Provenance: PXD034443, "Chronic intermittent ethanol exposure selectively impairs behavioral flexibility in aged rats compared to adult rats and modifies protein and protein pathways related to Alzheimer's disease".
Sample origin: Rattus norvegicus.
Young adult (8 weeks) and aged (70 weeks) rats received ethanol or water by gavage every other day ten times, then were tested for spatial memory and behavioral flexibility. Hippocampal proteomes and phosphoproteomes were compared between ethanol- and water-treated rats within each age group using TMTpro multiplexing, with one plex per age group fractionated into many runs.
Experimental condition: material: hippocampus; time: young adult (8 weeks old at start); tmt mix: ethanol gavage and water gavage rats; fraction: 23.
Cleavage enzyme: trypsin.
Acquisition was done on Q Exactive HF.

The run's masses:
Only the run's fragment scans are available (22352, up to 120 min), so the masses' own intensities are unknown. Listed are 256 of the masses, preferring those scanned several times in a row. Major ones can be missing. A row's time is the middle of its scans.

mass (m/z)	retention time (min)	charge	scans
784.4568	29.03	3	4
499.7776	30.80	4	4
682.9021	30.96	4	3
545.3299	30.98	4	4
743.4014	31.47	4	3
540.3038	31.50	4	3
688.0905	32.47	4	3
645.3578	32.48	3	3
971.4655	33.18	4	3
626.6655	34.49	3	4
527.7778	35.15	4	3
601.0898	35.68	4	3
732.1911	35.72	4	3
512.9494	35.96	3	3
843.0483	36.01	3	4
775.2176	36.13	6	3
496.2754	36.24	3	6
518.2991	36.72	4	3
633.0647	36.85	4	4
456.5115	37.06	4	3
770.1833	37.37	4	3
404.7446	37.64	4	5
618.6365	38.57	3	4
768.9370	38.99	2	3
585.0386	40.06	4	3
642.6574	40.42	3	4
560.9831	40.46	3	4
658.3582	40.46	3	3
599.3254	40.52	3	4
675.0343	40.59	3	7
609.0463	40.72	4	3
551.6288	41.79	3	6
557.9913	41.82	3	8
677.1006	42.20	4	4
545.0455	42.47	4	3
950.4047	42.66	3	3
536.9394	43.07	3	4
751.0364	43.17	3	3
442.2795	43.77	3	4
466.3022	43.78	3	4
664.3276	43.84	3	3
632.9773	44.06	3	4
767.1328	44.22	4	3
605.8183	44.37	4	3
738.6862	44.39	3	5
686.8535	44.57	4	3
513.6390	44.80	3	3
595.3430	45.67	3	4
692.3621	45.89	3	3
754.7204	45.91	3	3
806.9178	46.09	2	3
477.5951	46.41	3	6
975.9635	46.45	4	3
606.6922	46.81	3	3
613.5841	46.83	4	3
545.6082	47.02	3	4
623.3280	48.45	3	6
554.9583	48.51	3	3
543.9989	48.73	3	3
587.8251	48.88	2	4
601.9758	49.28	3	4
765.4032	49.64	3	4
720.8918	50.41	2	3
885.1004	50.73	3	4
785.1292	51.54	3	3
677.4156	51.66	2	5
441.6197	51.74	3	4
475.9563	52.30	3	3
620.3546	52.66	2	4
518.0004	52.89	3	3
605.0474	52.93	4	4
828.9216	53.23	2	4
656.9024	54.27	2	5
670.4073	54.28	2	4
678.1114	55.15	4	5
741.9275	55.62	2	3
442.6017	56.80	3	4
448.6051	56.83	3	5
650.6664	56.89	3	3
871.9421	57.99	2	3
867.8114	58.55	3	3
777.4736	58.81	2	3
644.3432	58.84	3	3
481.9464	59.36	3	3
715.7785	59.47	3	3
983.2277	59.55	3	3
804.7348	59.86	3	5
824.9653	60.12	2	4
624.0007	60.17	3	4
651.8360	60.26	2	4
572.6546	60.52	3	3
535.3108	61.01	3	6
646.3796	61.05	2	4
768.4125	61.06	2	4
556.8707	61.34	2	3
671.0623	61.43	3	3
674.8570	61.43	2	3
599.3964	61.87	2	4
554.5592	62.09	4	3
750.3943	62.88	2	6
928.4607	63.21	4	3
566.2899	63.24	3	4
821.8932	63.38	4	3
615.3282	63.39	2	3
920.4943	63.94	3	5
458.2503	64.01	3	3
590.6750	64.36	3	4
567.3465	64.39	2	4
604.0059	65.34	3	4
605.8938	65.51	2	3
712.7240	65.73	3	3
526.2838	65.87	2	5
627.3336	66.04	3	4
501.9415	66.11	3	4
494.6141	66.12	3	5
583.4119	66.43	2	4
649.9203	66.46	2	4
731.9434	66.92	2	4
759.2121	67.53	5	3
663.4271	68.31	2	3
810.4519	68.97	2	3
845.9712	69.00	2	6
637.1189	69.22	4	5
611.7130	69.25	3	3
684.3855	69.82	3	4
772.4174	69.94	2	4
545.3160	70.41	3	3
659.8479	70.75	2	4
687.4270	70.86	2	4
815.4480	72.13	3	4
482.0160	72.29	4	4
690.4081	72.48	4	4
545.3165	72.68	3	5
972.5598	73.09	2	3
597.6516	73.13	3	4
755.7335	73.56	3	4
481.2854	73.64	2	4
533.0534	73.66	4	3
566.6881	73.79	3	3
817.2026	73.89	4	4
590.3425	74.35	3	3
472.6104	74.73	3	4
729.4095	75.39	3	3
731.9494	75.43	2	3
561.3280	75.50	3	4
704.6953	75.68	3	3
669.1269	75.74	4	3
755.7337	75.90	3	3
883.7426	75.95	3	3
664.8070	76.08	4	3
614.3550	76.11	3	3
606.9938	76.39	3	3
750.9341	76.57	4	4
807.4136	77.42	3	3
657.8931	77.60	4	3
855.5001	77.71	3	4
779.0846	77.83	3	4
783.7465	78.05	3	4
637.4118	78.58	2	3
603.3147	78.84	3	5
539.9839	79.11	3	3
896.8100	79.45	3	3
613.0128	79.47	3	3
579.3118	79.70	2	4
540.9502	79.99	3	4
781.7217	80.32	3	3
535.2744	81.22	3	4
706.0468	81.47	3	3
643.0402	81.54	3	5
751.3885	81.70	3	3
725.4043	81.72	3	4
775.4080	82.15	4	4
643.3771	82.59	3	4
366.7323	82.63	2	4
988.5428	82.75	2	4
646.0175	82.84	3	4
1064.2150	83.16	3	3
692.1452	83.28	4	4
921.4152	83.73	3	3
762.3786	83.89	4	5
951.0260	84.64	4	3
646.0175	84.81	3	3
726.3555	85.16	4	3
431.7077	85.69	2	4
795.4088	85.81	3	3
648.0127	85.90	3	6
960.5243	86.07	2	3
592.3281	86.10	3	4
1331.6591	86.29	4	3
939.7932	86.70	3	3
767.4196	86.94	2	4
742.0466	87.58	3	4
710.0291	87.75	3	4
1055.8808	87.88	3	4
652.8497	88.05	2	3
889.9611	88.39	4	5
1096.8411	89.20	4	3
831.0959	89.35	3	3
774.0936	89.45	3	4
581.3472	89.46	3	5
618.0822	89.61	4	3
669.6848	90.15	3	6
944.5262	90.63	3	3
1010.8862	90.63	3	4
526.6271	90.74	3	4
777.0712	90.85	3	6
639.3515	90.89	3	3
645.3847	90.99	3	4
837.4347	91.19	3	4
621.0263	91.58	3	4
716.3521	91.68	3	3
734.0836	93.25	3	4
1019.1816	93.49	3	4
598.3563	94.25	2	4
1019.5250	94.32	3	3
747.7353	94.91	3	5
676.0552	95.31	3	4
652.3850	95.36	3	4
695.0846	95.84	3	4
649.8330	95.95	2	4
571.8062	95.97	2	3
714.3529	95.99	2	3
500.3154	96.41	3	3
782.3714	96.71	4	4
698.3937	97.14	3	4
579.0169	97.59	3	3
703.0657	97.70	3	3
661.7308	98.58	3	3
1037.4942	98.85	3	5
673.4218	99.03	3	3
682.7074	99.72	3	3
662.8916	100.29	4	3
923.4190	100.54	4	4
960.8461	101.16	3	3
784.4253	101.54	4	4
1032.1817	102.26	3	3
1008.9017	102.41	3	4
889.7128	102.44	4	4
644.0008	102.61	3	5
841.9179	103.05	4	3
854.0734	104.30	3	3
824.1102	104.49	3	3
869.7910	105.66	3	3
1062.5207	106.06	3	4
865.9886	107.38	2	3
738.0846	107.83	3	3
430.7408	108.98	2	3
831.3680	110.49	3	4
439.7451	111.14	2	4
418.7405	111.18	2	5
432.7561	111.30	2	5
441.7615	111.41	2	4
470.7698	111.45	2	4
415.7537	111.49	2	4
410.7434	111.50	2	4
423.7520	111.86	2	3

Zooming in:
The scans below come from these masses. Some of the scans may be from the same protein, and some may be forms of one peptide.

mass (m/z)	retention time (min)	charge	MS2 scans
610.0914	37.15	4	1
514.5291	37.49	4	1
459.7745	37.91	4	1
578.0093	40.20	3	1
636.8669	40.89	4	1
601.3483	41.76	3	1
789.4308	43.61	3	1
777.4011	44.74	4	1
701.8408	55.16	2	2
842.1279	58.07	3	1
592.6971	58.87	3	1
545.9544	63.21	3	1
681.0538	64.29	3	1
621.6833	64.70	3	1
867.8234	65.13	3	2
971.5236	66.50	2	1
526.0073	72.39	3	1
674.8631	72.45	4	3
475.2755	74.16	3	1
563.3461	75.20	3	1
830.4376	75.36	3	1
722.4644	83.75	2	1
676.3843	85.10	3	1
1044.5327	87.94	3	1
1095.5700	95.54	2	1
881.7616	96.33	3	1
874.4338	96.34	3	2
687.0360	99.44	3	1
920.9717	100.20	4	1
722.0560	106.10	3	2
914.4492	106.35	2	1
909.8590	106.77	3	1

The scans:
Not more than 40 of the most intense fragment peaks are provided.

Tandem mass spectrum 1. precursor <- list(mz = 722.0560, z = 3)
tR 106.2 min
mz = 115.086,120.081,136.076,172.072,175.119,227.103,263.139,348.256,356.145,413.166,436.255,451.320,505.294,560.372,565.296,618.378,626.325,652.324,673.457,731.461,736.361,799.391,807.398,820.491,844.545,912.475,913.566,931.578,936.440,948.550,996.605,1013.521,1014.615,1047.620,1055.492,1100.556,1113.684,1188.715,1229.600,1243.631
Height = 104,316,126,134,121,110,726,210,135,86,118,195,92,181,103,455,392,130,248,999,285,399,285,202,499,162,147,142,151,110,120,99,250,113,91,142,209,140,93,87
Peak identities: 263.139 = y2 +PF, 505.294 = b2 +[TMTpro]-AE, 618.378 = b3 +L, 731.461 = b4 +L, 844.545 = b5 +I, 931.578 = b6 +S, 1188.715 = b9 +TVG, 913.566 = b6-H2O, 1014.615 = b7-H2O, 1113.684 = b8-H2O, 348.256 = a1, 227.103 = internal-PE, 356.145 = internal-PEE, 413.166 = internal-GPEE, 120.081 = imm. F
Proposed peptides:
- [TMTpro]-AELLISTVGPEEC[Carbamidomethyl]VVPF, probability 0.90

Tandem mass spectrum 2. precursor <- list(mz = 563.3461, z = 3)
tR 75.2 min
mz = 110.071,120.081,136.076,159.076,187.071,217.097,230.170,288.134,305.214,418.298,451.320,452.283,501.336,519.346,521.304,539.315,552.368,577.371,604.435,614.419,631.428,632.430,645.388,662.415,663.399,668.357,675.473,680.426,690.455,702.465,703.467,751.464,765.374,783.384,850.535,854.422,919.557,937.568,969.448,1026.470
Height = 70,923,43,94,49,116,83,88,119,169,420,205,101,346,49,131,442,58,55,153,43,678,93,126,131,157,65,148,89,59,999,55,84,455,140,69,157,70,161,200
Peak identities: 451.320 = y1 +K[TMTpro], 552.368 = y2 +T, 680.426 = y3 +Q, 751.464 = y4 +A, 418.298 = b1 +[TMTpro]-L, 519.346 = b2 +T, 632.430 = b3 +L, 703.467 = b4 +A, 850.535 = b5 +F, 937.568 = b6 +S, 662.415 = y3-H2O, 663.399 = y3-NH3, 501.336 = b2-H2O, 614.419 = b3-H2O, 919.557 = b6-H2O, 604.435 = a3, 675.473 = a4, 159.076 = internal-SA, 120.081 = imm. F, 305.214 = tag ion
Proposed peptides:
- [TMTpro]-LTLAFSAQTK[TMTpro], probability 0.99

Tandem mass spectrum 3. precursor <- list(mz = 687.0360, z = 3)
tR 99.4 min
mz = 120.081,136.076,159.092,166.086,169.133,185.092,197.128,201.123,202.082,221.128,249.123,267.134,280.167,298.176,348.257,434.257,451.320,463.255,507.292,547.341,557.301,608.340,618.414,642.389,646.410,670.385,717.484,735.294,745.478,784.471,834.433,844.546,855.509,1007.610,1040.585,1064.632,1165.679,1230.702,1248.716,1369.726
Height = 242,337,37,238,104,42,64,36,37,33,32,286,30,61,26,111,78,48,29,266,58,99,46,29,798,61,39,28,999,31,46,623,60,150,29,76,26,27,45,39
Peak identities: 166.086 = y1 +F, 267.134 = y2 +T, 463.255 = y4 +PV, 434.257 = b1 +[TMTpro]-E, 547.341 = b2 +L, 646.410 = b3 +V, 745.478 = b4 +V, 844.546 = b5 +V, 1007.610 = b6 +Y, 1064.632 = b7 +G, 1165.679 = b8 +T, 249.123 = y2-H2O, 1248.716 = b9-H2O, 618.414 = a3, 717.484 = a4, 169.133 = internal-PV-CO, 185.092 = internal-SP, 197.128 = internal-PV, 201.123 = internal-VT, 202.082 = internal-NS, 280.167 = internal-PVT-H2O, 298.176 = internal-PVT, 120.081 = imm. F, 136.076 = imm. Y
Proposed peptides:
- [TMTpro]-ELVVVYGTTENSPVTF, probability 0.99

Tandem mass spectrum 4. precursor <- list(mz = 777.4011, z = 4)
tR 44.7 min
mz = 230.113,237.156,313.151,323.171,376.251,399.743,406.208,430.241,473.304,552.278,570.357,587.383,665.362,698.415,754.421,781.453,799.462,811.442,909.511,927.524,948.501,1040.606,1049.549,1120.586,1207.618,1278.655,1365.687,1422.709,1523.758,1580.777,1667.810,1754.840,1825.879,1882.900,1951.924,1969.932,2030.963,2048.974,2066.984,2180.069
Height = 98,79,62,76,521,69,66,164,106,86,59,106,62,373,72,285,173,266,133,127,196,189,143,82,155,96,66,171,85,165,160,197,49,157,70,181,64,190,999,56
Peak identities: 430.241 = y4, 754.421 = y8, 811.442 = y9 +G, 948.501 = y10 +H, 1049.549 = y11 +T, 1120.586 = y12 +A, 1207.618 = y13 +S, 1278.655 = y14 +A, 1365.687 = y15 +S, 1422.709 = y16 +G, 1523.758 = y17 +T, 1580.777 = y18 +G, 1667.810 = y19 +S, 1754.840 = y20 +S, 1825.879 = y21 +A, 1882.900 = y22 +G, 1969.932 = y23 +S, 2066.984 = y24 +P, 2180.069 = y25 +L, 376.251 = b1 +[TMTpro]-A, 473.304 = b2 +P, 570.357 = b3 +P, 698.415 = b4 +Q, 799.462 = b5 +T, 927.524 = b6 +Q, 1040.606 = b7 +L, 552.278 = y12-NH3 2+, 1951.924 = y23-H2O, 2048.974 = y24-H2O, 781.453 = b5-H2O, 909.511 = b6-H2O, 230.113 = internal-QT, 313.151 = internal-PSGA, 323.171 = internal-PPQ, 665.362 = internal-PPQTQL
Proposed peptides:
- [TMTpro]-APPQTQLPSGASSGTGSASATHGGGPLPGTR, probability 0.99

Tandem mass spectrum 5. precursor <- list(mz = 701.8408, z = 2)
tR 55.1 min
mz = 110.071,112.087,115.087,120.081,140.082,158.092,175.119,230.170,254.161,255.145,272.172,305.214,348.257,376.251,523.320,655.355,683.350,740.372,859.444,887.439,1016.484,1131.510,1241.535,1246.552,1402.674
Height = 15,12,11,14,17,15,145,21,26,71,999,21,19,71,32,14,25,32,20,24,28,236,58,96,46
Peak identities: 175.119 = y1 +R, 272.172 = y2 +P, 376.251 = b1 +[TMTpro]-A, 523.320 = b2 +F, 683.350 = b3 +C[Carbamidomethyl], 740.372 = b4 +G, 887.439 = b5 +F, 1016.484 = b6 +E, 1131.510 = b7 +D, 158.092 = y1-NH3, 254.161 = y2-H2O, 255.145 = y2-NH3, 348.257 = a1, 655.355 = a3, 859.444 = a5, 1402.674 = precursor, 112.087 = imm. R-NH3, 120.081 = imm. F, 305.214 = tag ion
Proposed peptides:
- [TMTpro]-AFC[Carbamidomethyl]GFEDPR, probability 0.99

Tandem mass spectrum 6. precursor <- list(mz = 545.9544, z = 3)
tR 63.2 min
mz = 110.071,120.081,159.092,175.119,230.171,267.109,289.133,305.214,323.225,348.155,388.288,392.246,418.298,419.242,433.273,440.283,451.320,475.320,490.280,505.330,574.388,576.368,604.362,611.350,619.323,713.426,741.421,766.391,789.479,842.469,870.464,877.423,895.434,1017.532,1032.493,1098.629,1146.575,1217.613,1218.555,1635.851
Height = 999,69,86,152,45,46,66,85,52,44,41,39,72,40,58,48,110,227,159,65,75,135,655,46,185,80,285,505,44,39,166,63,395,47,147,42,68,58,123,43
Peak identities: 175.119 = y1 +R, 419.242 = y3 +LM, 490.280 = y4 +A, 619.323 = y5 +E, 766.391 = y6 +F, 895.434 = y7 +E, 1032.493 = y8 +H, 1218.555 = y10 +GE, 418.298 = b1 +[TMTpro]-L, 475.320 = b2 +G, 604.362 = b3 +E, 741.421 = b4 +H, 870.464 = b5 +E, 1017.532 = b6 +F, 1146.575 = b7 +E, 1217.613 = b8 +A, 289.133 = y2-NH3, 877.423 = y7-H2O, 576.368 = a3, 713.426 = a4, 842.469 = a5, 1635.851 = precursor, 267.109 = internal-EH, 348.155 = internal-FEA, 110.071 = imm. H, 120.081 = imm. F, 305.214 = tag ion
Proposed peptides:
- [TMTpro]-LGEHEFEALMR, probability 0.99

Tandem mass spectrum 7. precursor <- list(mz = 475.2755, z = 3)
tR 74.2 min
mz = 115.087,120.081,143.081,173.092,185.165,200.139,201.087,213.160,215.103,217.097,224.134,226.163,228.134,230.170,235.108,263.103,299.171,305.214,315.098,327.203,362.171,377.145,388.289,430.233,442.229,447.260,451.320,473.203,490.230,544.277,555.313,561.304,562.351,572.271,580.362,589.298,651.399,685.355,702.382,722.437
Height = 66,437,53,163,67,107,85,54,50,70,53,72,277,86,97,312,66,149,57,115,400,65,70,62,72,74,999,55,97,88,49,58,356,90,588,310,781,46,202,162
Peak identities: 451.320 = y1 +K[TMTpro], 226.163 = y1 2+, 580.362 = y2 +E, 651.399 = y3 +A, 722.437 = y4 +A, 263.103 = b2 +FD, 362.171 = b3 +V, 589.298 = b5 +IN, 702.382 = b6 +L, 562.351 = y2-H2O, 572.271 = b5-NH3, 685.355 = b6-NH3, 235.108 = a2, 561.304 = a5, 115.087 = internal-AA-CO, 143.081 = internal-AA, 173.092 = internal-AE-CO, 185.165 = internal-VI-CO, 200.139 = internal-IN-CO, 201.087 = internal-AE, 213.160 = internal-VI, 215.103 = internal-DV, 228.134 = internal-IN, 299.171 = internal-NLA, 327.203 = internal-VIN, 442.229 = internal-DVIN, 120.081 = imm. F, 305.214 = tag ion
Proposed peptides:
- FDVINLAAEK[TMTpro], probability 0.99

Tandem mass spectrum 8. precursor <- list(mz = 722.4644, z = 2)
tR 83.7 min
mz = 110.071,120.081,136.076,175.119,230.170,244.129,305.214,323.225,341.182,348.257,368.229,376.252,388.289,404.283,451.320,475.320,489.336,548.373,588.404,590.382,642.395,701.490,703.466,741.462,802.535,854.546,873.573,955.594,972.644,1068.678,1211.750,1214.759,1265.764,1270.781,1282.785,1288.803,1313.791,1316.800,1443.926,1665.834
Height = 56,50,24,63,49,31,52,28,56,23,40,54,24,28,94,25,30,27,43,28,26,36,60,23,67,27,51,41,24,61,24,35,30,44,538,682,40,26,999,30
Peak identities: 175.119 = y1 +R, 642.395 = y6, 741.462 = y7 +V, 854.546 = y8 +L, 955.594 = y9 +T, 1068.678 = y10 +L, 376.252 = b1 +[TMTpro]-A, 489.336 = b2 +L, 590.382 = b3 +T, 703.466 = b4 +L, 802.535 = b5 +V, 873.573 = b6 +A, 972.644 = b7 +V, 368.229 = y3-NH3, 348.257 = a1, 1443.926 = precursor, 305.214 = tag ion
Proposed peptides:
- [TMTpro]-ALTLVAVSPLR, probability 0.99

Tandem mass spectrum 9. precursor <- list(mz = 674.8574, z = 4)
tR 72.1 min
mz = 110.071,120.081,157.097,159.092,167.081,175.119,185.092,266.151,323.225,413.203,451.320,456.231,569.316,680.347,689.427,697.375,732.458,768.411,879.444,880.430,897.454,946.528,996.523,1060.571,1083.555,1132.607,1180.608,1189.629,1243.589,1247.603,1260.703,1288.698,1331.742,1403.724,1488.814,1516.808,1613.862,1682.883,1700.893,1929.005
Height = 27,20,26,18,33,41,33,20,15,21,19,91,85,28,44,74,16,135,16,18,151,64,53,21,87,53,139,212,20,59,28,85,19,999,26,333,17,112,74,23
Peak identities: 175.119 = y1 +R, 456.231 = y4 +GSH, 569.316 = y5 +L, 697.375 = y6 +Q, 768.411 = y7 +A, 897.454 = y8 +E, 996.523 = y9 +V, 1083.555 = y10 +S, 1180.608 = y11 +P, 689.427 = b3 +[TMTpro]-RID, 946.528 = b6 +GAE, 1132.607 = b7 +W, 1189.629 = b8 +G, 1288.698 = b9 +V, 1403.724 = b10 +D, 1516.808 = b11 +L, 1613.862 = b12 +P, 1700.893 = b13 +S, 1929.005 = b15 +VE, 680.347 = y6-NH3, 879.444 = y8-H2O, 880.430 = y8-NH3, 1682.883 = b13-H2O, 1260.703 = a9, 1488.814 = a11, 157.097 = internal-GV, 167.081 = internal-PS-H2O, 185.092 = internal-PS, 413.203 = internal-DLPS, 110.071 = imm. H, 159.092 = imm. W
Proposed peptides:
- [TMTpro]-RIDGAEWGVDLPSVEAQLGSHR, probability 0.99

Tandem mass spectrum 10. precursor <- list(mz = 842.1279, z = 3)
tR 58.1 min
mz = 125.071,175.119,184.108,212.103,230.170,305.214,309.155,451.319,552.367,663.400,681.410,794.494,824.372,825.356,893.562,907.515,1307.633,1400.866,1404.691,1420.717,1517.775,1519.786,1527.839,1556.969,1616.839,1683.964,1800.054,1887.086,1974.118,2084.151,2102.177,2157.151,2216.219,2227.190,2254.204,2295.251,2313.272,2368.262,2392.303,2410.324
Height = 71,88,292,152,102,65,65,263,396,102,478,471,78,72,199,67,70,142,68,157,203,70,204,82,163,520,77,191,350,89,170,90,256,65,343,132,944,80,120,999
Peak identities: 451.319 = y1 +K[TMTpro], 552.367 = y2 +T, 681.410 = y3 +E, 794.494 = y4 +I, 893.562 = y5 +V, 1400.866 = y10, 1556.969 = y11 +R, 1800.054 = y13 +NE, 1887.086 = y14 +S, 1974.118 = y15 +S, 2102.177 = y16 +Q, 2216.219 = y17 +N, 2313.272 = y18 +P, 2410.324 = y19 +P, 212.103 = b2 +NP, 309.155 = b3 +P, 663.400 = y3-H2O, 2084.151 = y16-H2O, 2295.251 = y18-H2O, 2392.303 = y19-H2O, 184.108 = a2, 305.214 = tag ion
Proposed peptides:
- NPPNQSSNERPPSLLVIETK[TMTpro], probability 0.99

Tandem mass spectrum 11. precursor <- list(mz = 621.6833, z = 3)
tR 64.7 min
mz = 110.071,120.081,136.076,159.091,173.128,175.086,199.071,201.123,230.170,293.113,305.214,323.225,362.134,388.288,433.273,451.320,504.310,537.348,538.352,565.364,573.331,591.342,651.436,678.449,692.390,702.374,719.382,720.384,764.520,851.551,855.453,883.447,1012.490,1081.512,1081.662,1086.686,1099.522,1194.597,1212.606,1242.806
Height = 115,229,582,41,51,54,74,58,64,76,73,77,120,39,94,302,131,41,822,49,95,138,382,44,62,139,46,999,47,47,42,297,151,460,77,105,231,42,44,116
Peak identities: 451.320 = y1 +K[TMTpro], 538.352 = y2 +S, 651.436 = y3 +I, 764.520 = y4 +L, 851.551 = y5 +S, 433.273 = b1 +[TMTpro]-Q, 504.310 = b2 +A, 591.342 = b3 +S, 720.384 = b4 +E, 883.447 = b5 +Y, 1012.490 = b6 +E, 1099.522 = b7 +S, 1212.606 = b8 +L, 573.331 = b3-H2O, 702.374 = b4-H2O, 1081.512 = b7-H2O, 1194.597 = b8-H2O, 692.390 = a4, 855.453 = a5, 173.128 = internal-SL-CO, 201.123 = internal-SL, 293.113 = internal-EY, 136.076 = imm. Y, 305.214 = tag ion
Proposed peptides:
- [TMTpro]-QASEYESLISK[TMTpro], probability 0.99

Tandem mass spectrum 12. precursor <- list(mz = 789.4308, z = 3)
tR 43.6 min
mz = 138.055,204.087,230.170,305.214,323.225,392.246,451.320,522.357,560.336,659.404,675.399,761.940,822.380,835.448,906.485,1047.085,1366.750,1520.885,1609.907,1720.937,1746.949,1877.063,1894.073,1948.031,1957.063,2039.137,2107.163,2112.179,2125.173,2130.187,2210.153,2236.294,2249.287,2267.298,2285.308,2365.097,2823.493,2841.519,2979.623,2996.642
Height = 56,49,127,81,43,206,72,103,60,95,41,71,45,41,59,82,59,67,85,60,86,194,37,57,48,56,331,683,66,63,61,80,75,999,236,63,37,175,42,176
Peak identities: 451.320 = y1 +K[TMTpro], 522.357 = y2 +A, 392.246 = b1 +[TMTpro]-S, 560.336 = b3 +PA, 659.404 = b4 +V, 835.448 = y5-H3PO4, 906.485 = y6-H3PO4, 761.940 = y9-H3PO4 2+, 1609.907 = y10-H3PO4, 1877.063 = y13-H3PO4, 1746.949 = b12-H3PO4, 305.214 = tag ion
Proposed peptides:
- [TMTpro]-SPAVSPSK[TMTpro]AS[Phospho]EDAK[TMTpro], probability 0.75

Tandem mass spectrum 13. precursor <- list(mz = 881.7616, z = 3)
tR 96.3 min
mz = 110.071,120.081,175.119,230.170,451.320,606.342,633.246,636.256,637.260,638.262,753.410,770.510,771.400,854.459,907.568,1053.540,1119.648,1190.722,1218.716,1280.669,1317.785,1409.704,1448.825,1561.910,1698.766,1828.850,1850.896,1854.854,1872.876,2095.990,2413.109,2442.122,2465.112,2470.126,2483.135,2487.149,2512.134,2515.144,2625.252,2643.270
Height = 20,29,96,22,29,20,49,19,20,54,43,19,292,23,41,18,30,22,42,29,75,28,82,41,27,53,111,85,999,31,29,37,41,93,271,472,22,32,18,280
Peak identities: 175.119 = y1 +R, 1053.540 = y8, 1280.669 = y10 +NL, 1409.704 = y11 +E, 1872.876 = y15, 771.400 = b4, 1854.854 = b13, 2095.990 = b15 +LQ, 2643.270 = precursor, 120.081 = imm. F
Proposed peptides:
- [TMTpro]-GFFDPNTEENLTYLQLMER plus a sodium ion in place of a proton (+21.982 Da), site not determined, probability 0.40

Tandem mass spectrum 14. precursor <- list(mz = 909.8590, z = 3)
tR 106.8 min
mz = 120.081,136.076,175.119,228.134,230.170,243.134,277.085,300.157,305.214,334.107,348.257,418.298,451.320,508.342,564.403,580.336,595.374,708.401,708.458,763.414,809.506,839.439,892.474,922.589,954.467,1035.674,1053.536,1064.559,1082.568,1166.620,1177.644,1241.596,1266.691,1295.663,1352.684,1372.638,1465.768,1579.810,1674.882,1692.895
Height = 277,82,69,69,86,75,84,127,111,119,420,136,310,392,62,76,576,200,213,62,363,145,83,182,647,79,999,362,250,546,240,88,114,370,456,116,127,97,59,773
Peak identities: 451.320 = y1 +K[TMTpro], 508.342 = y2 +G, 595.374 = y3 +S, 708.458 = y4 +I, 809.506 = y5 +T, 922.589 = y6 +I, 1035.674 = y7 +L, 580.336 = b2 +[TMTpro]-FQ, 708.401 = b3 +Q, 839.439 = b4 +M, 954.467 = b5 +D, 1053.536 = b6 +V, 1166.620 = b7 +L, 1295.663 = b8 +E, 1352.684 = b9 +G, 1465.768 = b10 +L, 1579.810 = b11 +N, 1692.895 = b12 +L, 1674.882 = b12-H2O, 228.134 = internal-LN, 243.134 = internal-LE, 300.157 = internal-LEG, 120.081 = imm. F, 305.214 = tag ion
Proposed peptides:
- [TMTpro]-FQQMDVLEGLNLLITISGK[TMTpro], probability 0.99

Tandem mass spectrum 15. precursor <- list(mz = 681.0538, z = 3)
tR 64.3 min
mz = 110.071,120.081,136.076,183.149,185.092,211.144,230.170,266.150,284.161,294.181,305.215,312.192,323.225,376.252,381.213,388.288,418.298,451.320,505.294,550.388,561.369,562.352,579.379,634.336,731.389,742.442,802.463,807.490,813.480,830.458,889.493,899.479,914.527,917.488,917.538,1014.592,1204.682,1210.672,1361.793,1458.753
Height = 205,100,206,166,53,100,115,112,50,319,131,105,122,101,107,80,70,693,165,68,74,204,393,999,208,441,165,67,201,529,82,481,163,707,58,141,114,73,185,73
Peak identities: 451.320 = y1 +K[TMTpro], 579.379 = y2 +Q, 742.442 = y3 +Y, 813.480 = y4 +A, 914.527 = y5 +T, 376.252 = b1 +[TMTpro]-A, 505.294 = b2 +E, 634.336 = b3 +E, 731.389 = b4 +P, 830.458 = b5 +V, 917.488 = b6 +S, 561.369 = y2-H2O, 562.352 = y2-NH3, 899.479 = b6-H2O, 1210.672 = b9-H2O, 802.463 = a5, 889.493 = a6, 183.149 = internal-PL-CO, 185.092 = internal-SP, 211.144 = internal-PL, 266.150 = internal-PVS-H2O, 284.161 = internal-PVS, 294.181 = internal-PLT-H2O, 312.192 = internal-PLT, 381.213 = internal-PVSP, 136.076 = imm. Y, 305.215 = tag ion
Proposed peptides:
- [TMTpro]-AEEPVSPLTAYQK[TMTpro], probability 0.99

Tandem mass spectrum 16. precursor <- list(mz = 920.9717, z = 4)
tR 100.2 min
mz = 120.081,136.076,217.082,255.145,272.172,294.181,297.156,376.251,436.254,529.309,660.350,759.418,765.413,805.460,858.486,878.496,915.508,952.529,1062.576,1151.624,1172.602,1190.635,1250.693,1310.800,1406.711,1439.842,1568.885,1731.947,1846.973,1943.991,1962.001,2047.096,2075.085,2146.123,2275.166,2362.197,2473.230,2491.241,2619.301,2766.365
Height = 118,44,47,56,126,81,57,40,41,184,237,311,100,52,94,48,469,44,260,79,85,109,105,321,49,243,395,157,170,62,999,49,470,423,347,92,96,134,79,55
Peak identities: 272.172 = y2 +PR, 529.309 = y5 +GTV, 660.350 = y6 +M, 759.418 = y7 +V, 858.486 = y8 +V, 915.508 = y9 +G, 1062.576 = y10 +F, 1190.635 = y11 +Q, 1406.711 = y13 +SE, 436.254 = b1 +[TMTpro]-M, 765.413 = b4 +LSE, 878.496 = b5 +L, 1310.800 = b6 +K[TMTpro], 1439.842 = b7 +E, 1568.885 = b8 +E, 1731.947 = b9 +Y, 1846.973 = b10 +D, 1962.001 = b11 +D, 2075.085 = b12 +L, 2146.123 = b13 +A, 2275.166 = b14 +E, 2362.197 = b15 +S, 2491.241 = b16 +E, 2619.301 = b17 +Q, 2766.365 = b18 +F, 255.145 = y2-NH3, 1943.991 = b11-H2O, 2473.230 = b16-H2O, 2047.096 = a12, 217.082 = internal-SE, 120.081 = imm. F, 136.076 = imm. Y
Proposed peptides:
- [TMTpro]-MLSELK[TMTpro]EEYDDLAESEQFGVVMGTVPR, probability 0.99

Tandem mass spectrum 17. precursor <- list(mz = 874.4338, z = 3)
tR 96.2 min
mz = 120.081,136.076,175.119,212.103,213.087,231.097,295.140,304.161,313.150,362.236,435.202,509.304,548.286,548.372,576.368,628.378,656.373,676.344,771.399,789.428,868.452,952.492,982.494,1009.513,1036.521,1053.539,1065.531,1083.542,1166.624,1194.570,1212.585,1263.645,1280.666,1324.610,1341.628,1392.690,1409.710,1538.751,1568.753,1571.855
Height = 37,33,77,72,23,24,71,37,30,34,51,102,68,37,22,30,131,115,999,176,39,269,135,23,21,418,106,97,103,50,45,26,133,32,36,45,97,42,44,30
Peak identities: 175.119 = y1 +R, 304.161 = y2 +E, 435.202 = y3 +M, 548.286 = y4 +L, 676.344 = y5 +Q, 789.428 = y6 +L, 952.492 = y7 +Y, 1053.539 = y8 +T, 1166.624 = y9 +L, 1280.666 = y10 +N, 1409.710 = y11 +E, 1538.751 = y12 +E, 362.236 = b1 +[TMTpro]-G, 509.304 = b2 +F, 656.373 = b3 +F, 771.399 = b4 +D, 868.452 = b5 +P, 982.494 = b6 +N, 1083.542 = b7 +T, 1212.585 = b8 +E, 1341.628 = b9 +E, 1568.753 = b11 +NL, 1036.521 = y8-NH3, 1263.645 = y10-NH3, 1392.690 = y11-NH3, 1065.531 = b7-H2O, 1194.570 = b8-H2O, 1324.610 = b9-NH3, 628.378 = a3, 212.103 = internal-PN, 213.087 = internal-DP, 231.097 = internal-TE, 295.140 = internal-PNT-H2O, 313.150 = internal-PNT, 120.081 = imm. F, 136.076 = imm. Y
Proposed peptides:
- [TMTpro]-GFFDPNTEENLTYLQLMER, probability 0.99

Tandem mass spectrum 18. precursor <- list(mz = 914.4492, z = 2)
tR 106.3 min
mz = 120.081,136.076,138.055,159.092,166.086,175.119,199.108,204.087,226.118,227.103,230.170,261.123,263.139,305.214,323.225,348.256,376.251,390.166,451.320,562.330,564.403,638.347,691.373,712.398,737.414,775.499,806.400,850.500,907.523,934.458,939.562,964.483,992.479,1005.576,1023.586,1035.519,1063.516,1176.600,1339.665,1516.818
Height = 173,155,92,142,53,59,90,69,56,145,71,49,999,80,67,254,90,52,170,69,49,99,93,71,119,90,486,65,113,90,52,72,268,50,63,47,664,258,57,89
Peak identities: 166.086 = y1 +F, 263.139 = y2 +P, 376.251 = b1 +[TMTpro]-A, 562.330 = b2 +W, 691.373 = b3 +E, 806.400 = b4 +D, 992.479 = b5 +W, 1063.516 = b6 +A, 1176.600 = b7 +I, 1339.665 = b8 +Y, 348.256 = a1, 964.483 = a5, 1035.519 = a6, 199.108 = internal-PE-CO, 227.103 = internal-PE, 261.123 = internal-YP, 390.166 = internal-YPE, 120.081 = imm. F, 136.076 = imm. Y, 159.092 = imm. W, 305.214 = tag ion
Proposed peptides:
- [TMTpro]-AWEDWAIYPEPF, probability 0.99

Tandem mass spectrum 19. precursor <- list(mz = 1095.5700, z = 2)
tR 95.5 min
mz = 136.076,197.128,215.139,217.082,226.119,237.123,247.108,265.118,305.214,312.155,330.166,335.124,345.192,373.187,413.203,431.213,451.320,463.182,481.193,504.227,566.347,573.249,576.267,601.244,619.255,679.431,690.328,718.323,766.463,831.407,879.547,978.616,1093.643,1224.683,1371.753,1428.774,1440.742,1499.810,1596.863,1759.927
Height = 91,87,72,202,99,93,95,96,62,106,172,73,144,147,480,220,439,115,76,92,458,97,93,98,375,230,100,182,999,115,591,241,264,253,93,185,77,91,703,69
Peak identities: 451.320 = y1 +K[TMTpro], 566.347 = y2 +D, 679.431 = y3 +I, 766.463 = y4 +S, 879.547 = y5 +I, 978.616 = y6 +V, 1093.643 = y7 +D, 1224.683 = y8 +M, 1371.753 = y9 +F, 1428.774 = y10 +G, 1499.810 = y11 +A, 1596.863 = y12 +P, 1759.927 = y13 +Y, 217.082 = b2 +TD, 330.166 = b3 +I, 431.213 = b4 +T, 312.155 = b3-H2O, 413.203 = b4-H2O, 576.267 = b5-H2O, 197.128 = internal-IT-H2O, 215.139 = internal-IT, 226.119 = internal-PAG, 237.123 = internal-TY-CO, 247.108 = internal-TY-H2O, 265.118 = internal-TY, 373.187 = internal-PAGF, 504.227 = internal-PAGFM, 619.255 = internal-PAGFMD, 136.076 = imm. Y, 305.214 = tag ion
Proposed peptides:
- TDITYPAGFMDVISIDK[TMTpro], probability 0.99

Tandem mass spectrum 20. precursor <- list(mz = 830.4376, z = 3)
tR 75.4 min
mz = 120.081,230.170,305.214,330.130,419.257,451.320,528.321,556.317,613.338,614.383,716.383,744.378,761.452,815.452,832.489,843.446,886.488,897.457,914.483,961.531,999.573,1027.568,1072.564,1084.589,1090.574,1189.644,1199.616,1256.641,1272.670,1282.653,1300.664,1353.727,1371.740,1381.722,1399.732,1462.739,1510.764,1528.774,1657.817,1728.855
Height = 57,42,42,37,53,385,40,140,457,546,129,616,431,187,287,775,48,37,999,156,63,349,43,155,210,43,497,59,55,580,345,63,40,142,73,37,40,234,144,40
Peak identities: 451.320 = y1 +K[TMTpro], 614.383 = y2 +Y, 761.452 = y3 +F, 832.489 = y4 +A, 961.531 = y5 +E, 1090.574 = y6 +E, 1189.644 = y7 +V, 1462.739 = y10 +GDT, 419.257 = b1 +[TMTpro]-N, 556.317 = b2 +H, 613.338 = b3 +G, 744.378 = b4 +M, 843.446 = b5 +V, 914.483 = b6 +A, 1027.568 = b7 +L, 1084.589 = b8 +G, 1199.616 = b9 +D, 1300.664 = b10 +T, 1399.732 = b11 +V, 1528.774 = b12 +E, 1657.817 = b13 +E, 1728.855 = b14 +A, 1072.564 = y6-H2O, 1272.670 = y8-H2O, 897.457 = b6-NH3, 1282.653 = b10-H2O, 1381.722 = b11-H2O, 1510.764 = b12-H2O, 528.321 = a2, 716.383 = a4, 815.452 = a5, 886.488 = a6, 999.573 = a7, 1371.740 = a11, 330.130 = internal-EEA, 120.081 = imm. F, 305.214 = tag ion
Proposed peptides:
- [TMTpro]-NHGMVALGDTVEEAFYK[TMTpro], probability 0.99

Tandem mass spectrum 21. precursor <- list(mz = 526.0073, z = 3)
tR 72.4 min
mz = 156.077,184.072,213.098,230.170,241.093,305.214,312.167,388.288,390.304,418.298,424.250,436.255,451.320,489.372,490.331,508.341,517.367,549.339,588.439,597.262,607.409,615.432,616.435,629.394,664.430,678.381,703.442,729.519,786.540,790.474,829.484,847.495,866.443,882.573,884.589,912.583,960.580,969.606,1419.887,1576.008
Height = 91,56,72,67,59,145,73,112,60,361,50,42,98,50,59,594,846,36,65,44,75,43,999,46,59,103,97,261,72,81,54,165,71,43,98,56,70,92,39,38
Peak identities: 451.320 = y1 +K[TMTpro], 508.341 = y2 +G, 607.409 = y3 +V, 664.430 = y4 +G, 790.474 = y6 +S[Dehydrated]G, 847.495 = y7 +G, 424.250 = y7 2+, 960.580 = y8 +L, 418.298 = b1 +[TMTpro]-L, 517.367 = b2 +V, 616.435 = b3 +V, 729.519 = b4 +L, 786.540 = b5 +G, 912.583 = b7 +S[Dehydrated]G, 969.606 = b8 +G, 490.331 = y2-H2O, 829.484 = y7-H2O, 390.304 = a1, 489.372 = a2, 588.439 = a3, 884.589 = a7, 1576.008 = precursor, 184.072 = internal-GS[Dehydrated]G, 241.093 = internal-GS[Dehydrated]GG, 305.214 = tag ion
Proposed peptides:
- [TMTpro]-LVVLGS[Dehydrated]GGVGK[TMTpro], probability 0.85

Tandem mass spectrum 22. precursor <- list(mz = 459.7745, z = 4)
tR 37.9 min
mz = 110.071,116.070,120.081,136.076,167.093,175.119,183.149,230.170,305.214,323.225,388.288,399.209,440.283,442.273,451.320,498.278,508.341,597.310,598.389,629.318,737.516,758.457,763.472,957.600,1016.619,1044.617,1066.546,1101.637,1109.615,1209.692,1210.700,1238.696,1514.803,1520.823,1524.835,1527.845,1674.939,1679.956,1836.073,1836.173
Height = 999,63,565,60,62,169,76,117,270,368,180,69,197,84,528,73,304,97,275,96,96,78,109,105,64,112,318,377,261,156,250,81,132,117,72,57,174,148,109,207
Peak identities: 451.320 = y1 +K[TMTpro], 598.389 = y2 +F, 737.516 = b1 +[TMTpro]-K[TMTpro], 1044.617 = b3 +FC[Carbamidomethyl], 1101.637 = b4 +G, 1238.696 = b5 +H, 1016.619 = a3, 1210.700 = a5, 1836.073 = precursor, 110.071 = imm. H, 120.081 = imm. F, 305.214 = tag ion
Proposed peptides:
- [TMTpro]-K[TMTpro]FC[Carbamidomethyl]GHFK[TMTpro], probability 0.99

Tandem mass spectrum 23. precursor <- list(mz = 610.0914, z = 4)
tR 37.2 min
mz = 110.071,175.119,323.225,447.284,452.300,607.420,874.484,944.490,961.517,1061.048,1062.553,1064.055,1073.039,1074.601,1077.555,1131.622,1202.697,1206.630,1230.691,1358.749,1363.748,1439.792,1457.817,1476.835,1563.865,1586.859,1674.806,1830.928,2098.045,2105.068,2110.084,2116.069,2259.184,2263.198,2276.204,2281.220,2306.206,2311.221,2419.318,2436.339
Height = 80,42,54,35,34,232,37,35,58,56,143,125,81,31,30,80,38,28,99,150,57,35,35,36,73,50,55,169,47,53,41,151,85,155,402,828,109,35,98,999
Peak identities: 175.119 = y1 +R, 607.420 = y2 +K[TMTpro], 1363.748 = y9, 1476.835 = y10 +I, 1563.865 = y11 +S, 874.484 = b4, 961.517 = b5 +S, 1074.601 = b6 +I, 1131.622 = b7 +G, 1230.691 = b8 +V, 1358.749 = b9 +Q, 1457.817 = b10 +V, 1586.859 = b11 +E, 1830.928 = b13 +ED, 944.490 = b5-NH3, 1202.697 = a8, 110.071 = imm. H
Proposed peptides:
- [TMTpro]-REFHSIGVQVEEDK[TMTpro]R, probability 0.99

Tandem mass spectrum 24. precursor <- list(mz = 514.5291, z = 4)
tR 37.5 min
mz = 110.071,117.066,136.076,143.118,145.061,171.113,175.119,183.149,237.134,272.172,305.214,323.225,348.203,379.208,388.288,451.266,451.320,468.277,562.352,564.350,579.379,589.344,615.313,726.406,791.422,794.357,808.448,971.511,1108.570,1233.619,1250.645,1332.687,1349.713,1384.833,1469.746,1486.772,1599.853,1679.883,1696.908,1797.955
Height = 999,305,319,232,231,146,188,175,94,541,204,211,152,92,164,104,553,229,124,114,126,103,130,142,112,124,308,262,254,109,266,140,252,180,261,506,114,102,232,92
Peak identities: 451.320 = y1 +K[TMTpro], 579.379 = y2 +Q, 808.448 = y4 +DN, 971.511 = y5 +Y, 1108.570 = y6 +H, 1250.645 = y8 +AA, 1349.713 = y9 +V, 1486.772 = y10 +H, 1599.853 = y11 +L, 1696.908 = y12 +P, 1797.955 = y13 +T, 145.061 = b2 +SG, 562.352 = y2-NH3, 791.422 = y4-NH3, 1233.619 = y8-NH3, 1332.687 = y9-NH3, 1469.746 = y10-NH3, 1679.883 = y12-NH3, 117.066 = a2, 143.118 = internal-GL-CO, 171.113 = internal-GL, 237.134 = internal-HV, 348.203 = internal-PLH, 379.208 = internal-HVAA, 589.344 = internal-PLHVAA, 110.071 = imm. H, 136.076 = imm. Y, 305.214 = tag ion
Proposed peptides:
- SGLTPLHVAAHYDNQK[TMTpro], probability 0.99

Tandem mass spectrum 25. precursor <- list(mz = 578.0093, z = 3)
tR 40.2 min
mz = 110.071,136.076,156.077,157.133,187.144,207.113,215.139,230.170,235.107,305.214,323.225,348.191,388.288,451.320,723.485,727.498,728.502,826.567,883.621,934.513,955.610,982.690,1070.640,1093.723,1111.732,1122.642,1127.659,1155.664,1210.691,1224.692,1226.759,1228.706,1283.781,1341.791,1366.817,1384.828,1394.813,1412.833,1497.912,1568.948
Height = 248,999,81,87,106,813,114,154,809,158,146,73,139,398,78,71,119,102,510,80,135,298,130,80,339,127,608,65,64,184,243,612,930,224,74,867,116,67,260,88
Peak identities: 451.320 = y1 +K[TMTpro], 883.621 = y2 +K[TMTpro], 982.690 = y3 +V, 1111.732 = y4 +E, 1226.759 = y5 +D, 1283.781 = y6 +G, 1384.828 = y7 +T, 1497.912 = y8 +L, 1568.948 = y9 +A, 235.107 = b2 +YA, 348.191 = b3 +L, 1093.723 = y4-H2O, 1366.817 = y7-H2O, 207.113 = a2, 187.144 = internal-LT-CO, 215.139 = internal-LT, 136.076 = imm. Y, 305.214 = tag ion
Proposed peptides:
- YALTGDEVK[TMTpro]K[TMTpro], probability 0.99

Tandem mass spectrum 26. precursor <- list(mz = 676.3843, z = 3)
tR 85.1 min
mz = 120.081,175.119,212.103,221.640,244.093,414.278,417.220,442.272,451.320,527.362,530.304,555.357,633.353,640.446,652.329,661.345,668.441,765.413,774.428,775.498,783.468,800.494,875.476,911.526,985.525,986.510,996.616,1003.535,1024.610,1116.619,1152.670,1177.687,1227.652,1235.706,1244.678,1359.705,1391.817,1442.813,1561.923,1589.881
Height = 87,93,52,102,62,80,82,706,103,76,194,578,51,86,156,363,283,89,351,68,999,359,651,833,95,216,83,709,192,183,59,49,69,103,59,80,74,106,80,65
Peak identities: 175.119 = y1 +R, 417.220 = y3 +QN, 530.304 = y4 +L, 661.345 = y5 +M, 774.428 = y6 +L, 875.476 = y7 +T, 1003.535 = y8 +Q, 1116.619 = y9 +I, 1244.678 = y10 +Q, 1359.705 = y11 +D, 442.272 = b1 +[TMTpro]-H, 221.640 = b1 2+, 555.357 = b2 +L, 668.441 = b3 +L, 783.468 = b4 +D, 911.526 = b5 +Q, 1024.610 = b6 +I, 1152.670 = b7 +Q, 985.525 = y8-H2O, 986.510 = y8-NH3, 1227.652 = y10-NH3, 1235.706 = b8-H2O, 414.278 = a1, 527.362 = a2, 640.446 = a3, 996.616 = a6, 244.093 = internal-DQ
Proposed peptides:
- [TMTpro]-HLLDQIQTLMLQNR, probability 0.99

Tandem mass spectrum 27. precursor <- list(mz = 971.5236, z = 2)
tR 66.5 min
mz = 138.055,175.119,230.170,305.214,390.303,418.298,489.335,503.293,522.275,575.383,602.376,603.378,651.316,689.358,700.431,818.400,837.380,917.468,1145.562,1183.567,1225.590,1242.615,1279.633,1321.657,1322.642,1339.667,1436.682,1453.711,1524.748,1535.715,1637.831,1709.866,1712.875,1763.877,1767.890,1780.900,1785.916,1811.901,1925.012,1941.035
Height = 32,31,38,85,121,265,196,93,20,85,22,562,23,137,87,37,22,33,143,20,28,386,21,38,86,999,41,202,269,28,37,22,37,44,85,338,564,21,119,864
Peak identities: 175.119 = y1 +R, 503.293 = y5, 689.358 = y7 +GE, 818.400 = y8 +E, 917.468 = y9 +V, 1145.562 = y11 +PM, 1242.615 = y12 +P, 1339.667 = y13 +P, 1453.711 = y14 +N, 1524.748 = y15 +A, 418.298 = b1 +[TMTpro]-L, 489.335 = b2 +A, 603.378 = b3 +N, 700.431 = b4 +P, 1225.590 = y12-NH3, 1321.657 = y13-H2O, 1322.642 = y13-NH3, 1436.682 = y14-NH3, 390.303 = a1, 575.383 = a3, 522.275 = internal-PPPMV, 651.316 = internal-PPPMVE, 305.214 = tag ion
Proposed peptides:
- [TMTpro]-LANPPPMVEGEGLASR, probability 0.99

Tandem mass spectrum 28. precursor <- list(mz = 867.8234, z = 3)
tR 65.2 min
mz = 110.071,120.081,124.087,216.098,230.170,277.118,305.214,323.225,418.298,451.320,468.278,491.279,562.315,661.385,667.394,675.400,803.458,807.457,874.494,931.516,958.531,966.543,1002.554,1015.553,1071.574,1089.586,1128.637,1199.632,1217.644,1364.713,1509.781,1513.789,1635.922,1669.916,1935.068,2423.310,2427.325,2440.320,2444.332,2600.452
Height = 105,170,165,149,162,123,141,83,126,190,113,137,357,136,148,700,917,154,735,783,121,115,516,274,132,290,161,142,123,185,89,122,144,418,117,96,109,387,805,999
Peak identities: 451.320 = y1 +K[TMTpro], 667.394 = y3 +SE, 966.543 = y6 +ALD, 418.298 = b1 +[TMTpro]-L, 661.385 = b3 +QD, 1635.922 = b9, 1935.068 = b12 +ALD, 1002.554 = b13-H2O 2+, 305.214 = tag ion
Proposed peptides:
- [TMTpro]-LQDLQGEK[TMTpro]DALDSEK[TMTpro], probability 0.90

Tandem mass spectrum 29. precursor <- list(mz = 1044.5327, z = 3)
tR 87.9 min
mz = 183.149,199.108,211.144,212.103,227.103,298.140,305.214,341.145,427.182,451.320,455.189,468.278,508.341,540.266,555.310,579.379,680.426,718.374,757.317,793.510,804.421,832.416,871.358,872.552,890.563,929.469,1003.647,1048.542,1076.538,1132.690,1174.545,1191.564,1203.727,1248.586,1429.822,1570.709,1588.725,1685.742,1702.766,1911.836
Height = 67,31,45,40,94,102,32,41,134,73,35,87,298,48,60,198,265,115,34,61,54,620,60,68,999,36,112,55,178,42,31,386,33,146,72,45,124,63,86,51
Peak identities: 451.320 = y1 +K[TMTpro], 508.341 = y2 +G, 579.379 = y3 +A, 680.426 = y4 +T, 793.510 = y5 +L, 890.563 = y6 +P, 1003.647 = y7 +L, 1132.690 = y8 +E, 1203.727 = y9 +A, 1429.822 = y11 +PE, 468.278 = b1 +[TMTpro]-Y, 555.310 = b2 +S, 718.374 = b3 +Y, 832.416 = b4 +N, 929.469 = b5 +P, 1076.538 = b6 +F, 1191.564 = b7 +D, 1248.586 = b8 +G, 1588.725 = b11 +PNE, 1702.766 = b12 +N, 872.552 = y6-H2O, 1174.545 = b7-NH3, 1570.709 = b11-H2O, 1685.742 = b12-NH3, 1911.836 = b14-NH3, 804.421 = a4, 1048.542 = a6, 183.149 = internal-LP-CO, 199.108 = internal-PE-CO, 211.144 = internal-LP, 212.103 = internal-NP, 227.103 = internal-PE, 298.140 = internal-PEA, 341.145 = internal-PNE, 427.182 = internal-PEAE, 455.189 = internal-PNEN, 540.266 = internal-PEAEL, 305.214 = tag ion
Proposed peptides:
- [TMTpro]-YSYNPFDGPNENPEAELPLTAGK[TMTpro], probability 0.99

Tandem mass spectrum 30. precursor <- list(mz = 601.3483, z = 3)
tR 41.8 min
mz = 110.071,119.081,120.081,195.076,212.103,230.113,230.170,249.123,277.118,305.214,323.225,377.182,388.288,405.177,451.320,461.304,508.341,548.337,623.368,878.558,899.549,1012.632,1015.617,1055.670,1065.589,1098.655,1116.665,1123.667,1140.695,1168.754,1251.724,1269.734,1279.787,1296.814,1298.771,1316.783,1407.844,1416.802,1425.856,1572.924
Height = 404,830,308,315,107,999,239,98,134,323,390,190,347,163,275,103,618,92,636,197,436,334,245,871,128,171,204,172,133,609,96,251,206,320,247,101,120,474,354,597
Peak identities: 451.320 = y1 +K[TMTpro], 508.341 = y2 +G, 623.368 = y3 +D, 1055.670 = y4 +K[TMTpro], 1168.754 = y5 +L, 1296.814 = y6 +Q, 1425.856 = y7 +E, 1572.924 = y8 +F, 230.113 = b2 +TQ, 377.182 = b3 +F, 1279.787 = y6-NH3, 1407.844 = y7-H2O, 212.103 = b2-H2O, 249.123 = internal-FE-CO, 277.118 = internal-FE, 405.177 = internal-QFE, 548.337 = internal-K[TMTpro]D, 120.081 = imm. F, 305.214 = tag ion
Proposed peptides:
- TQFEQLK[TMTpro]DGK[TMTpro], probability 0.99

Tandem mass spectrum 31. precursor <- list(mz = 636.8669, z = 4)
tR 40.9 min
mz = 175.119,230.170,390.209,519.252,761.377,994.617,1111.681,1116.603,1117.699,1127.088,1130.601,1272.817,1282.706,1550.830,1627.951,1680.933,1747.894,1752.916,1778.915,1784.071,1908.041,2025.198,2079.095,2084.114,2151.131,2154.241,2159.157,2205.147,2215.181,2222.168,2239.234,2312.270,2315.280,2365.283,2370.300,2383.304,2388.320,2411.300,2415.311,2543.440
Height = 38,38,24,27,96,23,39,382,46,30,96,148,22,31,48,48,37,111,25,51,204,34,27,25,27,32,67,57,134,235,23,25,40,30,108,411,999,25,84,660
Peak identities: 175.119 = y1 +R, 390.209 = y3 +QS, 519.252 = y4 +E, 761.377 = y6 +LE, 1550.830 = y10, 994.617 = b3 +[TMTpro]-QK[TMTpro]E, 1784.071 = b7
Proposed peptides:
- [TMTpro]-QK[TMTpro]EIEK[TMTpro]DLEEQSR, probability 0.90

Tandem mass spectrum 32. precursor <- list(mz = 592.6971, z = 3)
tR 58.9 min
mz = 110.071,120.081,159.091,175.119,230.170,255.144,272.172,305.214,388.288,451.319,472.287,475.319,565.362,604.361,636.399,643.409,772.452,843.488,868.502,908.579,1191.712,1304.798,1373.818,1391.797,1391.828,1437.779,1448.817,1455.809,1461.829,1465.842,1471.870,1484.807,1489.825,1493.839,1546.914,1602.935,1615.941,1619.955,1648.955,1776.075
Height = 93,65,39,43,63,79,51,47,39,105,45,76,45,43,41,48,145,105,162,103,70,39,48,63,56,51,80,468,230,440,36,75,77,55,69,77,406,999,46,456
Peak identities: 175.119 = y1 +R, 272.172 = y2 +P, 472.287 = y4 +SL, 868.502 = y7 +PWI, 908.579 = b3 +[TMTpro]-GNK[TMTpro], 1191.712 = b5 +PW, 1304.798 = b6 +I, 1391.828 = b7 +S, 255.144 = y2-NH3, 1373.818 = b7-H2O, 1776.075 = precursor, 159.091 = imm. W, 305.214 = tag ion
Proposed peptides:
- [TMTpro]-GNK[TMTpro]PWISLPR, probability 0.90

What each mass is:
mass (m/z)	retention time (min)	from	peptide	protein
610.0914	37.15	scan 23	[TMTpro]-REFHSIGVQVEEDK[TMTpro]R	Dlgap3
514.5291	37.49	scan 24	SGLTPLHVAAHYDNQK[TMTpro]	Ank3
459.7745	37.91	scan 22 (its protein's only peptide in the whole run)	[TMTpro]-K[TMTpro]FC[Carbamidomethyl]GHFK[TMTpro]	Nudt1 (rests on one peptide)
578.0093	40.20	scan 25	YALTGDEVK[TMTpro]K[TMTpro]	Rps4x
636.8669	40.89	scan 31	[TMTpro]-QK[TMTpro]EIEK[TMTpro]DLEEQSR	Appl1
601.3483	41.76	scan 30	TQFEQLK[TMTpro]DGK[TMTpro]	Plec
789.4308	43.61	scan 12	[TMTpro]-SPAVSPSK[TMTpro]AS[Phospho]EDAK[TMTpro] (uncertain)	Add2, if the peptide is right
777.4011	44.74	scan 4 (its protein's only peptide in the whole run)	[TMTpro]-APPQTQLPSGASSGTGSASATHGGGPLPGTR	Bag6 (rests on one peptide)
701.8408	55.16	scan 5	[TMTpro]-AFC[Carbamidomethyl]GFEDPR	Plec
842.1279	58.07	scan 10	NPPNQSSNERPPSLLVIETK[TMTpro]	U2surp
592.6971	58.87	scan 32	[TMTpro]-GNK[TMTpro]PWISLPR	Rps4x
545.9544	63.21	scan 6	[TMTpro]-LGEHEFEALMR	Add2
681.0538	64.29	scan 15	[TMTpro]-AEEPVSPLTAYQK[TMTpro]	Ank3
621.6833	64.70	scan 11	[TMTpro]-QASEYESLISK[TMTpro]	Ccdc88a
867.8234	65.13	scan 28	[TMTpro]-LQDLQGEK[TMTpro]DALDSEK[TMTpro]	Diaph1
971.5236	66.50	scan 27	[TMTpro]-LANPPPMVEGEGLASR	Ank3
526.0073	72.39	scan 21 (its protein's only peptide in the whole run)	[TMTpro]-LVVLGS[Dehydrated]GGVGK[TMTpro]	Rap1a (or a close relative) (rests on one peptide)
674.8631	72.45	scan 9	[TMTpro]-RIDGAEWGVDLPSVEAQLGSHR	Plec
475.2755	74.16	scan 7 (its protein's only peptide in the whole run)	FDVINLAAEK[TMTpro]	Prkag1 (rests on one peptide)
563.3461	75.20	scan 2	[TMTpro]-LTLAFSAQTK[TMTpro]	Diaph1
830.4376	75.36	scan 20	[TMTpro]-NHGMVALGDTVEEAFYK[TMTpro]	Add2
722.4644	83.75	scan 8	[TMTpro]-ALTLVAVSPLR	Cand2
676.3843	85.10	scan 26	[TMTpro]-HLLDQIQTLMLQNR	Ccdc88a
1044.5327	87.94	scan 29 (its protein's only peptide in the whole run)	[TMTpro]-YSYNPFDGPNENPEAELPLTAGK[TMTpro]	Rimbp2 (rests on one peptide)
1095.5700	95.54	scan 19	TDITYPAGFMDVISIDK[TMTpro]	Rps4x
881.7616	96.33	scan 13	[TMTpro]-GFFDPNTEENLTYLQLMER with a sodium ion in place of a proton (+21.982 Da) (unlocalised) (only a guess)	Plec, if the peptide is right
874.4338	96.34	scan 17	[TMTpro]-GFFDPNTEENLTYLQLMER	Plec
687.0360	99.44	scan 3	[TMTpro]-ELVVVYGTTENSPVTF	Acsf2
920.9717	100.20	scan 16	[TMTpro]-MLSELK[TMTpro]EEYDDLAESEQFGVVMGTVPR	Diaph1
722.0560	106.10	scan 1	[TMTpro]-AELLISTVGPEEC[Carbamidomethyl]VVPF	Mars1
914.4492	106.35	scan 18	[TMTpro]-AWEDWAIYPEPF	U2surp
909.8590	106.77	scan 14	[TMTpro]-FQQMDVLEGLNLLITISGK[TMTpro]	Mink1

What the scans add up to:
- Scans 2, 16 and 28: 3 peptides of Protein diaphanous homolog 1 (Diaph1, F1M775). These scans cover residues 513-527, 808-817 and 899-925 of its 1265 residues.
- Scans 5, 9, 17 and 30: 4 peptides of Plectin (Plec, P30427). These scans cover residues 678-699, 3466-3475, 4229-4247 and 4495-4503 of its 4687 residues. Scan 13 may belong here too.
- Scans 6 and 20: 2 peptides of Beta-adducin (Add2, Q05764). These scans cover residues 289-305 and 360-370 of its 725 residues. Scan 12 may belong here too.
- Scans 10 and 18: 2 peptides of U2 snRNP-associated SURP motif-containing protein (U2surp, A0A8I5ZXP5). These scans cover residues 169-188 and 656-667 of its 1029 residues.
- Scans 11 and 26: 2 peptides of Coiled coil domain containing 88A (Ccdc88a, A0ABK0LW68). These scans cover residues 1170-1180 and 1326-1339 of its 2016 residues.
- Scans 15, 24 and 27: 3 peptides of Ankyrin-3 (Ank3, O70511). These scans cover residues 605-620, 1038-1053 and 2539-2551 of its 2622 residues.
- Scans 19, 25 and 32: 3 peptides of Small ribosomal subunit protein eS4 (Rps4x, P62703). These scans cover residues 54-63, 78-94 and 231-240 of its 263 residues.